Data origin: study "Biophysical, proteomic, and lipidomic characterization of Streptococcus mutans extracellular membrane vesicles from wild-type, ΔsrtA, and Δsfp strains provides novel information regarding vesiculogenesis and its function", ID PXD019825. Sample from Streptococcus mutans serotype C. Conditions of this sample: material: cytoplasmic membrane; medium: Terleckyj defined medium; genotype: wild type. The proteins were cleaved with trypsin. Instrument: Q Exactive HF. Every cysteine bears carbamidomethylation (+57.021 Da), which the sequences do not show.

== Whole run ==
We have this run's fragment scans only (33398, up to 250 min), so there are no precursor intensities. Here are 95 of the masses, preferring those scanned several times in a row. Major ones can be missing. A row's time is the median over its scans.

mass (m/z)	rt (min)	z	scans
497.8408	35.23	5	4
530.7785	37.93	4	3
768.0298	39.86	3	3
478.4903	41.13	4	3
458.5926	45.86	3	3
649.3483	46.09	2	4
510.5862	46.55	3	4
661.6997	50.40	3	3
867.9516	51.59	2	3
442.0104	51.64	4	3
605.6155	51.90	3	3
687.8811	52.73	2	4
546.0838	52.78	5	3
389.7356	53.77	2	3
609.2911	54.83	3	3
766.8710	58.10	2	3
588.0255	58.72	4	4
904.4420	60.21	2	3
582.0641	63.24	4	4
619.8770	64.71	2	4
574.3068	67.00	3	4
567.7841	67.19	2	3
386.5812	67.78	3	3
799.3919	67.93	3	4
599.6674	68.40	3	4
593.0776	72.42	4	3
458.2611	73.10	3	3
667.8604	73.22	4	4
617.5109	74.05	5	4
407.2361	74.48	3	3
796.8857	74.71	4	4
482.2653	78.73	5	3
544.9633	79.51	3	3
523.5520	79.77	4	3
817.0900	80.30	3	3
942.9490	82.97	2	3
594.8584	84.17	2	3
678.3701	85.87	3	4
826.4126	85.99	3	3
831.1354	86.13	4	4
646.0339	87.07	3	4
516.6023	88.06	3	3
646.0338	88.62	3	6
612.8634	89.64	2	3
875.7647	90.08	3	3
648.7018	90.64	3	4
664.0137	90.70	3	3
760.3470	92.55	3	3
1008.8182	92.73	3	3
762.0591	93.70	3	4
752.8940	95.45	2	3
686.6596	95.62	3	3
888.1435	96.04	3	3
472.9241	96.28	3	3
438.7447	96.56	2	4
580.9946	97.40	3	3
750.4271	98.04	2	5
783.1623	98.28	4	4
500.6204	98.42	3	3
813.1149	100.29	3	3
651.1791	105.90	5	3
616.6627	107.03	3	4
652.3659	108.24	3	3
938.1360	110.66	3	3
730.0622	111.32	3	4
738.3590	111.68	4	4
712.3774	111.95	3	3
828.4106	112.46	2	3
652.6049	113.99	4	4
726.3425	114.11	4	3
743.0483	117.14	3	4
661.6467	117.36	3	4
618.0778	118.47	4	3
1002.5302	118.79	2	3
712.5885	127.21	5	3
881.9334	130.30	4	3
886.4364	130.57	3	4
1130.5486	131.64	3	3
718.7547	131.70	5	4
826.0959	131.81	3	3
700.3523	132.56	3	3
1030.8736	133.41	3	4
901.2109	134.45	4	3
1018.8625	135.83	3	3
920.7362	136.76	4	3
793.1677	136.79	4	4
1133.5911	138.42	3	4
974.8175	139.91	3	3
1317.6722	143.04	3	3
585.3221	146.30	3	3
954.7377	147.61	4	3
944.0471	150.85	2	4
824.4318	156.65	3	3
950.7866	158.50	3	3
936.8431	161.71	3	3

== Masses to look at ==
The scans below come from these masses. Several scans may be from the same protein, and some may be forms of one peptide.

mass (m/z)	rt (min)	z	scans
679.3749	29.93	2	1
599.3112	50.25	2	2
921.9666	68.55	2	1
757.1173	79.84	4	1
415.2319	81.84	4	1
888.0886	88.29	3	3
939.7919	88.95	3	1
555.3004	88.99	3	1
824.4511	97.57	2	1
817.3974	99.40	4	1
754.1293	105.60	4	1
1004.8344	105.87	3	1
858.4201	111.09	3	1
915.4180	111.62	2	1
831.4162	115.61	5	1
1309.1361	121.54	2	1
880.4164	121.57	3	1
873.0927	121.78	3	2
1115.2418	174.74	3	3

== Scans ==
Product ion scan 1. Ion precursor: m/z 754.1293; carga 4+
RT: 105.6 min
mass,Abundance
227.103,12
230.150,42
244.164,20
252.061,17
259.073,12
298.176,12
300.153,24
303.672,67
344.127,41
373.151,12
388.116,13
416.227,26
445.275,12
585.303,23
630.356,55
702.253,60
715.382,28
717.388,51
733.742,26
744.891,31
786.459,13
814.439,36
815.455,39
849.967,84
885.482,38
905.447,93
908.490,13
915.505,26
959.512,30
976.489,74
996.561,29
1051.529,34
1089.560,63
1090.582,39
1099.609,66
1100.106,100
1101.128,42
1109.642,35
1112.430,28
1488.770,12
Plausible peptides:
1. WGDPMDPETTLAPLSSAEAKEEVLGQIK at M+1	0.90
Source protein: NAD-dependent succinate-semialdehyde dehydrogenase (IGS65_007430, A0AAX1K196)
Labelled peaks: y4+ = 445.275; y7+ = 786.459; y8+ = 915.505; y14+ = 1488.770; y14++ = 744.891; y16++ = 849.967; y17++ = 885.482; b6+ = 702.253; b10-H2O+ = 1112.430; internal PLS = 298.176; internal DPM = 344.127

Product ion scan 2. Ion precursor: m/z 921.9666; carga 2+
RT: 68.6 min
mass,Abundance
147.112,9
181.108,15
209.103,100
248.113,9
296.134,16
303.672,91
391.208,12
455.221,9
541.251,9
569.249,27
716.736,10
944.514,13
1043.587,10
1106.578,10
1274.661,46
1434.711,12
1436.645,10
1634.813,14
Plausible peptides:
1. HASICPASAQAFENLVK	0.90
Source protein: NAD-dependent succinate-semialdehyde dehydrogenase (IGS65_007430, A0AAX1K196)
Labelled peaks: y1+ = 147.112; y10+ = 1106.578; y12+ = 1274.661; y13+ = 1434.711; y15+ = 1634.813; b2+ = 209.103; b3+ = 296.134; b5+ = 569.249; b4-H2O+ = 391.208; a2+ = 181.108; a5+ = 541.251; internal PASAQ = 455.221

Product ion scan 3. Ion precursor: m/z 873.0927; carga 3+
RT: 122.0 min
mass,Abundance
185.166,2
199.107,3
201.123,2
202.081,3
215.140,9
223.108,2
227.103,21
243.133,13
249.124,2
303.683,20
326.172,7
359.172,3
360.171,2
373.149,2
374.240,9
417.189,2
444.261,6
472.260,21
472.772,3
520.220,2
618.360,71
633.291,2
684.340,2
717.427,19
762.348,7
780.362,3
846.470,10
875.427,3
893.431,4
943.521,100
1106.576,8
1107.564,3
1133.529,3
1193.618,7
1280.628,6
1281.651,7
Plausible peptides:
1. IETGMTFINSGWSSYPEVPFGGIK	0.99
Source protein: NAD-dependent succinate-semialdehyde dehydrogenase (IGS65_007430, A0AAX1K196)
Labelled peaks: y4+ = 374.240; y6+ = 618.360; y7+ = 717.427; y8+ = 846.470; y9+ = 943.521; y9++ = 472.260; y10+ = 1106.576; y11+ = 1193.618; y12+ = 1280.628; b2+ = 243.133; b6+ = 633.291; b7+ = 780.362; b8+ = 893.431; b3-H2O+ = 326.172; b7-H2O+ = 762.348; b8-H2O+ = 875.427; b11-H2O+ = 1133.529; a2+ = 215.140; internal PE-CO = 199.107; internal NS = 202.081; internal PE = 227.103; internal TF = 249.124; internal PFGG = 359.172

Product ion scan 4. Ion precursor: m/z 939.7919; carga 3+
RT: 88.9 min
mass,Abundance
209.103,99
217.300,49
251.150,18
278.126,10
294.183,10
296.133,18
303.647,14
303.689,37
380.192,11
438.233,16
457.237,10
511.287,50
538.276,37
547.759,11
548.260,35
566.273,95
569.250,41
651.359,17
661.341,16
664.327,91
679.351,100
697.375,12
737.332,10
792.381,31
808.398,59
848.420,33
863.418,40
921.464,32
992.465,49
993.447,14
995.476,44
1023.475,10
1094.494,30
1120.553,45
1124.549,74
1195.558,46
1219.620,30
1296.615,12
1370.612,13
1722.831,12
Plausible peptides:
1. HASICPASAQAFENLVKEAGAPEGSFK at M+1	0.98
Source protein: NAD-dependent succinate-semialdehyde dehydrogenase (IGS65_007430, A0AAX1K196)
Labelled peaks: y2+ = 294.183; y4+ = 438.233; y6+ = 664.327; y8+ = 792.381; y9+ = 863.418; y10+ = 992.465; y11+ = 1120.553; y12+ = 1219.620; y16+ = 1722.831; y22++ = 1124.549; b2+ = 209.103; b3+ = 296.133; b5+ = 569.250; b7+ = 737.332; b10+ = 1023.475; b11+ = 1094.494; b11++ = 547.759; b13+ = 1370.612; y23-H2O++ = 1195.558; b3-H2O+ = 278.126; b11++ isotope = 548.260

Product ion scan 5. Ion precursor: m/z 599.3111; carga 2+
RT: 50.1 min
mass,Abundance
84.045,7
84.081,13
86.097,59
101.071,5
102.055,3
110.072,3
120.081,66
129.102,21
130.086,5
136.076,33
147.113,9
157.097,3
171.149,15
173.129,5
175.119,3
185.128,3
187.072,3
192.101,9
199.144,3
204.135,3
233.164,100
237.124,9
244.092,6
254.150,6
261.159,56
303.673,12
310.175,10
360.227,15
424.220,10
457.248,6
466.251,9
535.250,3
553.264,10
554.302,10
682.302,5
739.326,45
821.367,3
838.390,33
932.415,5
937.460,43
Plausible peptides:
1. FIVVGEENYK	0.99
Source protein: NAD-dependent succinate-semialdehyde dehydrogenase (IGS65_007430, A0AAX1K196)
Labelled peaks: y1+ = 147.113; y2+ = 310.175; y3+ = 424.220; y4+ = 553.264; y5+ = 682.302; y6+ = 739.326; y7+ = 838.390; y8+ = 937.460; b2+ = 261.159; b3+ = 360.227; y1-H2O+ = 129.102; y1-NH3+ = 130.086; y4-H2O+ = 535.250; y7-NH3+ = 821.367; a2+ = 233.164; internal VG = 157.097; internal VV-CO = 171.149; internal GE = 187.072; internal VV = 199.144; internal EN = 244.092; imm(E-H2O) = 84.045; imm(K-NH3) = 84.081; imm(L/I) = 86.097; imm(E) = 102.055; imm(F) = 120.081; imm(Y) = 136.076

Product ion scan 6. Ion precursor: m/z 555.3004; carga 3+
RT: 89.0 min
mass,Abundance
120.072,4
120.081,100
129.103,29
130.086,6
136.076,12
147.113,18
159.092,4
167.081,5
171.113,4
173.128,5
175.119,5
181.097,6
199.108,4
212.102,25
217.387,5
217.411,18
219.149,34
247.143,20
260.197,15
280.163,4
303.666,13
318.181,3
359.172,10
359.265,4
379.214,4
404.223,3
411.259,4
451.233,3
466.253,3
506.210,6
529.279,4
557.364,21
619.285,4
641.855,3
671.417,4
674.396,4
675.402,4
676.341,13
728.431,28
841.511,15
Plausible peptides:
1. VFAPNFM[Oxidation]IGNPTVLK	0.99
Source protein: NAD-dependent succinate-semialdehyde dehydrogenase (IGS65_007430, A0AAX1K196)
Labelled peaks: y1+ = 147.113; y2+ = 260.197; y3+ = 359.265; y5+ = 557.364; y6+ = 671.417; y7+ = 728.431; y8+ = 841.511; b2+ = 247.143; b3+ = 318.181; b5+ = 529.279; b6+ = 676.341; y1-H2O+ = 129.103; y1-NH3+ = 130.086; a2+ = 219.149; internal IG = 171.113; internal PT-H2O = 181.097; internal PT = 199.108; internal PN = 212.102; internal PNF = 359.172; internal PTVL = 411.259; imm(F) = 120.081

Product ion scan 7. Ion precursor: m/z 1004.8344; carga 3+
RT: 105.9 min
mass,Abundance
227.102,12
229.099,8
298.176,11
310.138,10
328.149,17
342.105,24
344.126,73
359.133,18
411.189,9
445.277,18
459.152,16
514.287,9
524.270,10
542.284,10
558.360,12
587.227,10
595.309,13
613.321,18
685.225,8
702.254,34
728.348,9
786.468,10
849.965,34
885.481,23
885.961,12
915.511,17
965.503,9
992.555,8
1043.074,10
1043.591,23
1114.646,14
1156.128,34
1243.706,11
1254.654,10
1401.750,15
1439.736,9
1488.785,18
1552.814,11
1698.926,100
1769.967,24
Plausible peptides:
1. WGDPMDPETTLAPLSSAEAKEEVLGQIK	0.99
Source protein: NAD-dependent succinate-semialdehyde dehydrogenase (IGS65_007430, A0AAX1K196)
Labelled peaks: y4+ = 445.277; y5+ = 558.360; y7+ = 786.468; y8+ = 915.511; y10+ = 1114.646; y13+ = 1401.750; y14+ = 1488.785; y16+ = 1698.926; y16++ = 849.965; y17+ = 1769.967; y17++ = 885.481; y19++ = 992.555; y20++ = 1043.074; y22++ = 1156.128; b3+ = 359.133; b5+ = 587.227; b6+ = 702.254; internal PE = 227.102; internal PM = 229.099; internal PLS = 298.176; internal PET-H2O = 310.138; internal PET = 328.149; internal DPM = 344.126; internal DPMD = 459.152; internal PETTL = 542.284; internal PETTLA = 613.321

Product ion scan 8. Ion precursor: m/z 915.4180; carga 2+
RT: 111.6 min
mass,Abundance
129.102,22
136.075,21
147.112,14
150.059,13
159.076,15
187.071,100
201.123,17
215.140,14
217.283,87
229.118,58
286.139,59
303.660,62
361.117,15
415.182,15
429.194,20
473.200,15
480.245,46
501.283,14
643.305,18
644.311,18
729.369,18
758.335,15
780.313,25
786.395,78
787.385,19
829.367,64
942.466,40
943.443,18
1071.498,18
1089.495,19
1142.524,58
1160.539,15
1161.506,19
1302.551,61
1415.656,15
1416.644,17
Plausible peptides:
1. GEVELCAEIADYFADK	0.99
Source protein: NAD-dependent succinate-semialdehyde dehydrogenase (IGS65_007430, A0AAX1K196)
Labelled peaks: y1+ = 147.112; y4+ = 480.245; y5+ = 643.305; y6+ = 758.335; y7+ = 829.367; y8+ = 942.466; y9+ = 1071.498; y10+ = 1142.524; y11+ = 1302.551; y12+ = 1415.656; b2+ = 187.071; b3+ = 286.139; b4+ = 415.182; y1-H2O+ = 129.102; a2+ = 159.076; internal EV-CO = 201.123; internal EV = 229.118; internal CAE = 361.117; internal EIAD = 429.194; imm(Y) = 136.075

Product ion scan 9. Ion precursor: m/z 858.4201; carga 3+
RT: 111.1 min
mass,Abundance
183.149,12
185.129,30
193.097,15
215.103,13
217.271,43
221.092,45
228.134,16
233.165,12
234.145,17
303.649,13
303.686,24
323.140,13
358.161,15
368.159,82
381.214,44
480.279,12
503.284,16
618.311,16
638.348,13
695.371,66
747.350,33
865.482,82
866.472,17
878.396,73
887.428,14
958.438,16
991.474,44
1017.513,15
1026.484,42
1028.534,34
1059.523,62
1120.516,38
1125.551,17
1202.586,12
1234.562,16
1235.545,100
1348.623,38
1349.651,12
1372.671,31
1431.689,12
Plausible peptides:
1. VDTEEEAIALANDSSYGLGGTVFSK	0.90
Source protein: NAD-dependent succinate-semialdehyde dehydrogenase (IGS65_007430, A0AAX1K196)
Labelled peaks: y2+ = 234.145; y3+ = 381.214; y4+ = 480.279; y6+ = 638.348; y7+ = 695.371; y9+ = 865.482; y10+ = 1028.534; y12+ = 1202.586; y14+ = 1431.689; b2+ = 215.103; b9+ = 958.438; internal GLG = 228.134

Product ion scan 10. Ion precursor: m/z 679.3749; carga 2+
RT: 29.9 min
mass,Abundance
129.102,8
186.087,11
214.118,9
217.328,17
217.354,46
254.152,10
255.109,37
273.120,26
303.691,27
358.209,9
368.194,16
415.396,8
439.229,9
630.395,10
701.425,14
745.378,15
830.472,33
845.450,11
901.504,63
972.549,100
Plausible peptides:
1. GGASIAAEAGANLKK	0.99
Source protein: NAD-dependent succinate-semialdehyde dehydrogenase (IGS65_007430, A0AAX1K196)
Labelled peaks: y6+ = 630.395; y7+ = 701.425; y8+ = 830.472; y9+ = 901.504; y10+ = 972.549; b3+ = 186.087; b4+ = 273.120; y1-H2O+ = 129.102; b4-H2O+ = 255.109; b5-H2O+ = 368.194; b6-H2O+ = 439.229

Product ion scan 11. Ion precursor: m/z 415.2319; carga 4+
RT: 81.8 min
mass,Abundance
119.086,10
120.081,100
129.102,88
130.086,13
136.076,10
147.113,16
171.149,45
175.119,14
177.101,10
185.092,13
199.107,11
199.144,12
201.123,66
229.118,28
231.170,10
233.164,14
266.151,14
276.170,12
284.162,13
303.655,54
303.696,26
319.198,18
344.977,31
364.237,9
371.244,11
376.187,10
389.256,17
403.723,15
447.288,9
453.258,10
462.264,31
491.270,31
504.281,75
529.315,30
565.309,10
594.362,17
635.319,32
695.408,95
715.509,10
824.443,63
Plausible peptides:
1. KFLDMVVETFKTAK at M+1	0.99
Source protein: NAD-dependent succinate-semialdehyde dehydrogenase (IGS65_007430, A0AAX1K196)
Labelled peaks: y1+ = 147.113; y3+ = 319.198; y4+ = 447.288; y5+ = 594.362; y6+ = 695.408; y7+ = 824.443; y8++ = 462.264; b2+ = 276.170; b3+ = 389.256; b4+ = 504.281; b5+ = 635.319; y1-H2O+ = 129.102; y1-NH3+ = 130.086; y2-NH3+ = 201.123; y7-H2O++ = 403.723; y8-H2O++ = 453.258; b3-H2O+ = 371.244; internal VV-CO = 171.149; internal VV = 199.144; internal LD = 229.118; internal FLD = 376.187; imm(F) = 120.081

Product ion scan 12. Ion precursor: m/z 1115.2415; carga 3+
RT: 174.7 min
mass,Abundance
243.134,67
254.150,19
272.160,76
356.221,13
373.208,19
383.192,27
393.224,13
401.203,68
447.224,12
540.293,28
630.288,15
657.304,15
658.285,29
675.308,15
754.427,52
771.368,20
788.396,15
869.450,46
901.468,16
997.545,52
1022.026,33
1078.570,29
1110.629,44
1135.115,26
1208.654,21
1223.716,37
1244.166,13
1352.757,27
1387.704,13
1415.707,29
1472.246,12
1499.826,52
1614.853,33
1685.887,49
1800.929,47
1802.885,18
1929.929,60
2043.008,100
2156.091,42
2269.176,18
Plausible peptides:
1. SALELGGNDAFLILEDADFELLKDTIFFAR	0.99
Source protein: NAD-dependent succinate-semialdehyde dehydrogenase (IGS65_007430, A0AAX1K196)
Labelled peaks: y3+ = 393.224; y4+ = 540.293; y6+ = 754.427; y7+ = 869.450; y8+ = 997.545; y9+ = 1110.629; y10+ = 1223.716; y11+ = 1352.757; y12+ = 1499.826; y13+ = 1614.853; y14+ = 1685.887; y15+ = 1800.929; y17++ = 1022.026; y18++ = 1078.570; y19++ = 1135.115; y20++ = 1208.654; y21++ = 1244.166; y25++ = 1415.707; y26++ = 1472.246; b3+ = 272.160; b4+ = 401.203; b3-H2O+ = 254.150; b4-H2O+ = 383.192; a4+ = 373.208; internal LE = 243.134; internal LEL = 356.221; internal DAFL = 447.224

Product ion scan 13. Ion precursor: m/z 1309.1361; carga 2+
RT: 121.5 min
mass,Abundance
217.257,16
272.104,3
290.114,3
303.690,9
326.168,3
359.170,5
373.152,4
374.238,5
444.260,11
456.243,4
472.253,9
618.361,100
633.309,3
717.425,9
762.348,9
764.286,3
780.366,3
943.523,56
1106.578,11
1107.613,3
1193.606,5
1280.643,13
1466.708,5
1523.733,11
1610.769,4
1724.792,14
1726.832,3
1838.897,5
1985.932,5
Same neutral mass as scan 3, at another charge and at about the same time. The peaks in common include that scan's b7+, y4+, y6+, y7+, y9+, y10+, y11+ and y12+.
Plausible peptides:
1. IETGMTFINSGWSSYPEVPFGGIK	0.90
Source protein: NAD-dependent succinate-semialdehyde dehydrogenase (IGS65_007430, A0AAX1K196)
Labelled peaks: y4+ = 374.238; y6+ = 618.361; y7+ = 717.425; y9+ = 943.523; y10+ = 1106.578; y11+ = 1193.606; y12+ = 1280.643; y13+ = 1466.708; y14+ = 1523.733; y15+ = 1610.769; y16+ = 1724.792; b7+ = 780.366; b3-H2O+ = 326.168; b7-H2O+ = 762.348; internal TGM-H2O = 272.104; internal TGM = 290.114; internal PFGG = 359.170; internal PFGGI = 472.253

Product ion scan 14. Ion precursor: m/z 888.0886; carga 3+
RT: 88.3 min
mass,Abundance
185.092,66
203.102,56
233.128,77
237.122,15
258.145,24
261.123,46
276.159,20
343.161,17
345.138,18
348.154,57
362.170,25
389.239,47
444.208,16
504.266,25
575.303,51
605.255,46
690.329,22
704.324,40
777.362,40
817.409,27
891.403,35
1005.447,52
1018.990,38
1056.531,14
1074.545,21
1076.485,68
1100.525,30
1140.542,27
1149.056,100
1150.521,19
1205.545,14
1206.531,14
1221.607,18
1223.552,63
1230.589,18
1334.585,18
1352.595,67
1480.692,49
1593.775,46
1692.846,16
Plausible peptides:
1. TTYPYTNEVLKEFANNSDADLEK	0.99
Source protein: NAD-dependent succinate-semialdehyde dehydrogenase (IGS65_007430, A0AAX1K196)
Labelled peaks: y3+ = 389.239; y4+ = 504.266; y5+ = 575.303; y6+ = 690.329; y7+ = 777.362; y8+ = 891.403; y9+ = 1005.447; y10+ = 1076.485; y11+ = 1223.552; y12+ = 1352.595; y13+ = 1480.692; y14+ = 1593.775; y15+ = 1692.846; y18++ = 1018.990; y19++ = 1100.525; y20++ = 1149.056; y21++ = 1230.589; b2+ = 203.102; y2-H2O+ = 258.145; y11-H2O+ = 1205.545; y11-NH3+ = 1206.531; y12-H2O+ = 1334.585; y20-NH3++ = 1140.542; b2-H2O+ = 185.092; b3-H2O+ = 348.154; internal YP-CO = 233.128; internal YP = 261.123; internal NEV = 343.161; internal TNE = 345.138; internal TYP = 362.170; internal TNEV = 444.208; internal PYTNE = 605.255; internal PYTNEV = 704.324

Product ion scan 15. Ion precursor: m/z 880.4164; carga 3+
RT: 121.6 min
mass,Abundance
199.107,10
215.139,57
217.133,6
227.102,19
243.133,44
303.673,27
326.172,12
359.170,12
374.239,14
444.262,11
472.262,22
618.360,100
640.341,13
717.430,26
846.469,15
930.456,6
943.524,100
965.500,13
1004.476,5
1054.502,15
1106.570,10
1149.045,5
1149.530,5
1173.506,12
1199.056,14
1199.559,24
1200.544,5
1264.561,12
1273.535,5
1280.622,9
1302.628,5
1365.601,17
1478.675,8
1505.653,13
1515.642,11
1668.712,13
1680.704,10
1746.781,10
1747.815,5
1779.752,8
Plausible peptides: not identified

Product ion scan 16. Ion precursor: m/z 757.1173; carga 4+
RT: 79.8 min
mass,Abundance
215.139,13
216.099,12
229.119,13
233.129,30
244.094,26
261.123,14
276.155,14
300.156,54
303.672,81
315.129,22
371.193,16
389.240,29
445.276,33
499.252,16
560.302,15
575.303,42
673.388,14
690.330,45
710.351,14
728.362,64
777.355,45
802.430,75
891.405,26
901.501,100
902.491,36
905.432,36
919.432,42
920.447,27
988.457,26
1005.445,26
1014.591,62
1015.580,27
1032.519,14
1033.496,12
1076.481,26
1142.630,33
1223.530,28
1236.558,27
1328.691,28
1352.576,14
Plausible peptides:
1. AYKTTYPYTNEVLKEFANNSDADLEK at M+1	0.85
2. AYKTTYPYTN[Deamidated]EVLKEFANNSDADLEK	0.05
Source protein: NAD-dependent succinate-semialdehyde dehydrogenase (IGS65_007430, A0AAX1K196)
Labelled peaks under the best match: y2+ = 276.155; y3+ = 389.240; y5+ = 575.303; y6+ = 690.330; y7+ = 777.355; y8+ = 891.405; y9+ = 1005.445; y10+ = 1076.481; b6+ = 728.362; b6-H2O+ = 710.351; internal ADL = 300.156

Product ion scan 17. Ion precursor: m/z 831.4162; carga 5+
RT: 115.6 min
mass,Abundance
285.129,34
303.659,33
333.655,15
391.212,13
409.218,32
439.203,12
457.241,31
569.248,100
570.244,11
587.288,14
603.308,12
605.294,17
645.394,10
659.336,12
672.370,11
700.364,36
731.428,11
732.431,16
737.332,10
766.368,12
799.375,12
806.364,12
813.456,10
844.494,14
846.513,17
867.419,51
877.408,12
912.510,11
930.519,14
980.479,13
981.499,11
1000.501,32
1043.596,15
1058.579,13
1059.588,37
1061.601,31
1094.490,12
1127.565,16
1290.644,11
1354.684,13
Plausible peptides:
1. HASICPASAQAFENLVKEAGAPEGSFKNLFLTYDQVNK at M+1	0.90
Source protein: NAD-dependent succinate-semialdehyde dehydrogenase (IGS65_007430, A0AAX1K196)
Labelled peaks: y5+ = 603.308; y6+ = 766.368; y7+ = 867.419; y9+ = 1127.565; y11+ = 1354.684; y17++ = 1000.501; b4+ = 409.218; b5+ = 569.248; b5++ = 285.129; b6++ = 333.655; b7+ = 737.332; b11+ = 1094.490; b15++ = 799.375; b4-H2O+ = 391.212; b8-H2O+ = 806.364; b9-H2O+ = 877.408; b9-H2O++ = 439.203

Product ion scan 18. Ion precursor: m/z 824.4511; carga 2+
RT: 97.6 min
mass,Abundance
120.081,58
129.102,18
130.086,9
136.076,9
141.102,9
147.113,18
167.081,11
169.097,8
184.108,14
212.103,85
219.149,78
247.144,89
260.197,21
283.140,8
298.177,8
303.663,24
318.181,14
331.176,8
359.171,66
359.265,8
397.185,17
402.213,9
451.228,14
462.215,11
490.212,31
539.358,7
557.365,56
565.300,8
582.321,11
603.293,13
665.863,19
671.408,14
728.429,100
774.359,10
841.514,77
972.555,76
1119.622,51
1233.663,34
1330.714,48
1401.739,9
Against scan 6, the neutral mass is about 15.99 Da lighter. The peaks in common include that scan's b3+, y1+, y2+, y3+, y5+, y6+, y7+ and y8+.
Plausible peptides:
1. VFAPNFMIGNPTVLK	0.99
Source protein: NAD-dependent succinate-semialdehyde dehydrogenase (IGS65_007430, A0AAX1K196)
Labelled peaks: y1+ = 147.113; y2+ = 260.197; y3+ = 359.265; y5+ = 557.365; y6+ = 671.408; y7+ = 728.429; y8+ = 841.514; y9+ = 972.555; y10+ = 1119.622; y11+ = 1233.663; y12+ = 1330.714; y12++ = 665.863; b2+ = 247.144; b3+ = 318.181; y1-H2O+ = 129.102; y1-NH3+ = 130.086; y5-H2O+ = 539.358; a2+ = 219.149; internal AP-CO = 141.102; internal AP = 169.097; internal PN-CO = 184.108; internal PN = 212.103; internal APN = 283.140; internal PTV = 298.177; internal PNF = 359.171; internal PNFM = 490.212; internal PNFMI = 603.293; imm(F) = 120.081

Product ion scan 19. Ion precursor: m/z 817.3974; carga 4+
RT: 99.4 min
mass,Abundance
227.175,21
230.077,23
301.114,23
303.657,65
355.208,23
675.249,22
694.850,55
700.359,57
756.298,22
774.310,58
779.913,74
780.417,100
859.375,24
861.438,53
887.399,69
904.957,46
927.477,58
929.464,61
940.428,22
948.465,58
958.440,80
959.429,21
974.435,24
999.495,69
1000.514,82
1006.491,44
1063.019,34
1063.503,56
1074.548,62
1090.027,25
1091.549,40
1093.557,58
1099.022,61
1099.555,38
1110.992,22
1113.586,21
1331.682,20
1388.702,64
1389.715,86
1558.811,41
Relative to scan 9, the neutral mass is about 693.32 Da heavier. The peaks in common include scan 9's b9+. Moved by the same mass: scan 9's y2+ to 927.477 (y8+ here), y3+ to 1074.548 (y9+ here), y6+ to 1331.682 (y12+ here), y7+ to 1388.702 (y13+ here), y9+ to 1558.811 (y15+ here).
Plausible peptides:
1. VDTEEEAIALANDSSYGLGGTVFSKDLEHAK	0.90
Source protein: NAD-dependent succinate-semialdehyde dehydrogenase (IGS65_007430, A0AAX1K196)
Labelled peaks: y3+ = 355.208; y8+ = 927.477; y9+ = 1074.548; y12+ = 1331.682; y13+ = 1388.702; y13++ = 694.850; y15+ = 1558.811; y15++ = 779.913; y16++ = 861.438; y17++ = 904.957; y18++ = 948.465; y20++ = 1063.019; b7+ = 774.310; b8+ = 887.399; b9+ = 958.440; y21-NH3++ = 1090.027; b7-H2O+ = 756.298; b9-H2O+ = 940.428; internal ND = 230.077; internal AND = 301.114; y15++ isotope = 780.417; y13+ isotope = 1389.715

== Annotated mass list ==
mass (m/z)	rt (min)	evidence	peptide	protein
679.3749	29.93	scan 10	GGASIAAEAGANLKK	NAD-dependent succinate-semialdehyde dehydrogenase (A0AAX1K196)
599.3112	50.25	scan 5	FIVVGEENYK	NAD-dependent succinate-semialdehyde dehydrogenase (A0AAX1K196)
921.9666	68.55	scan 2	HASICPASAQAFENLVK	NAD-dependent succinate-semialdehyde dehydrogenase (A0AAX1K196)
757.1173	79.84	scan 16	AYKTTYPYTNEVLKEFANNSDADLEK at M+1	NAD-dependent succinate-semialdehyde dehydrogenase (A0AAX1K196)
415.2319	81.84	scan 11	KFLDMVVETFKTAK at M+1	NAD-dependent succinate-semialdehyde dehydrogenase (A0AAX1K196)
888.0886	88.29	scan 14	TTYPYTNEVLKEFANNSDADLEK	NAD-dependent succinate-semialdehyde dehydrogenase (A0AAX1K196)
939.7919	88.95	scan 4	HASICPASAQAFENLVKEAGAPEGSFK at M+1	NAD-dependent succinate-semialdehyde dehydrogenase (A0AAX1K196)
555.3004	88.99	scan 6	VFAPNFM[Oxidation]IGNPTVLK	NAD-dependent succinate-semialdehyde dehydrogenase (A0AAX1K196)
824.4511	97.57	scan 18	VFAPNFMIGNPTVLK	NAD-dependent succinate-semialdehyde dehydrogenase (A0AAX1K196)
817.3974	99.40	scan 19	VDTEEEAIALANDSSYGLGGTVFSKDLEHAK	NAD-dependent succinate-semialdehyde dehydrogenase (A0AAX1K196)
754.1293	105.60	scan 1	WGDPMDPETTLAPLSSAEAKEEVLGQIK at M+1	NAD-dependent succinate-semialdehyde dehydrogenase (A0AAX1K196)
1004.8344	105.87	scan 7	WGDPMDPETTLAPLSSAEAKEEVLGQIK	NAD-dependent succinate-semialdehyde dehydrogenase (A0AAX1K196)
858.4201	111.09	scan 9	VDTEEEAIALANDSSYGLGGTVFSK	NAD-dependent succinate-semialdehyde dehydrogenase (A0AAX1K196)
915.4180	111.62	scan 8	GEVELCAEIADYFADK	NAD-dependent succinate-semialdehyde dehydrogenase (A0AAX1K196)
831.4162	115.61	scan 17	HASICPASAQAFENLVKEAGAPEGSFKNLFLTYDQVNK at M+1	NAD-dependent succinate-semialdehyde dehydrogenase (A0AAX1K196)
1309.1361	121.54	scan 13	IETGMTFINSGWSSYPEVPFGGIK	NAD-dependent succinate-semialdehyde dehydrogenase (A0AAX1K196)
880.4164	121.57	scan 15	unassigned	-
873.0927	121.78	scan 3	IETGMTFINSGWSSYPEVPFGGIK	NAD-dependent succinate-semialdehyde dehydrogenase (A0AAX1K196)
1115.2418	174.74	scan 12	SALELGGNDAFLILEDADFELLKDTIFFAR	NAD-dependent succinate-semialdehyde dehydrogenase (A0AAX1K196)

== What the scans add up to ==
- Scans 1, 2, 3, 4, 5, 6, 7, 8, 9, 10, 11, 12, 13, 14, 16, 17, 18 and 19: 15 peptides of NAD-dependent succinate-semialdehyde dehydrogenase (IGS65_007430, A0AAX1K196). These scans cover residues 2-27, 83-98, 141-193, 211-255, 269-320, 372-402 and 408-431 of its 458 residues.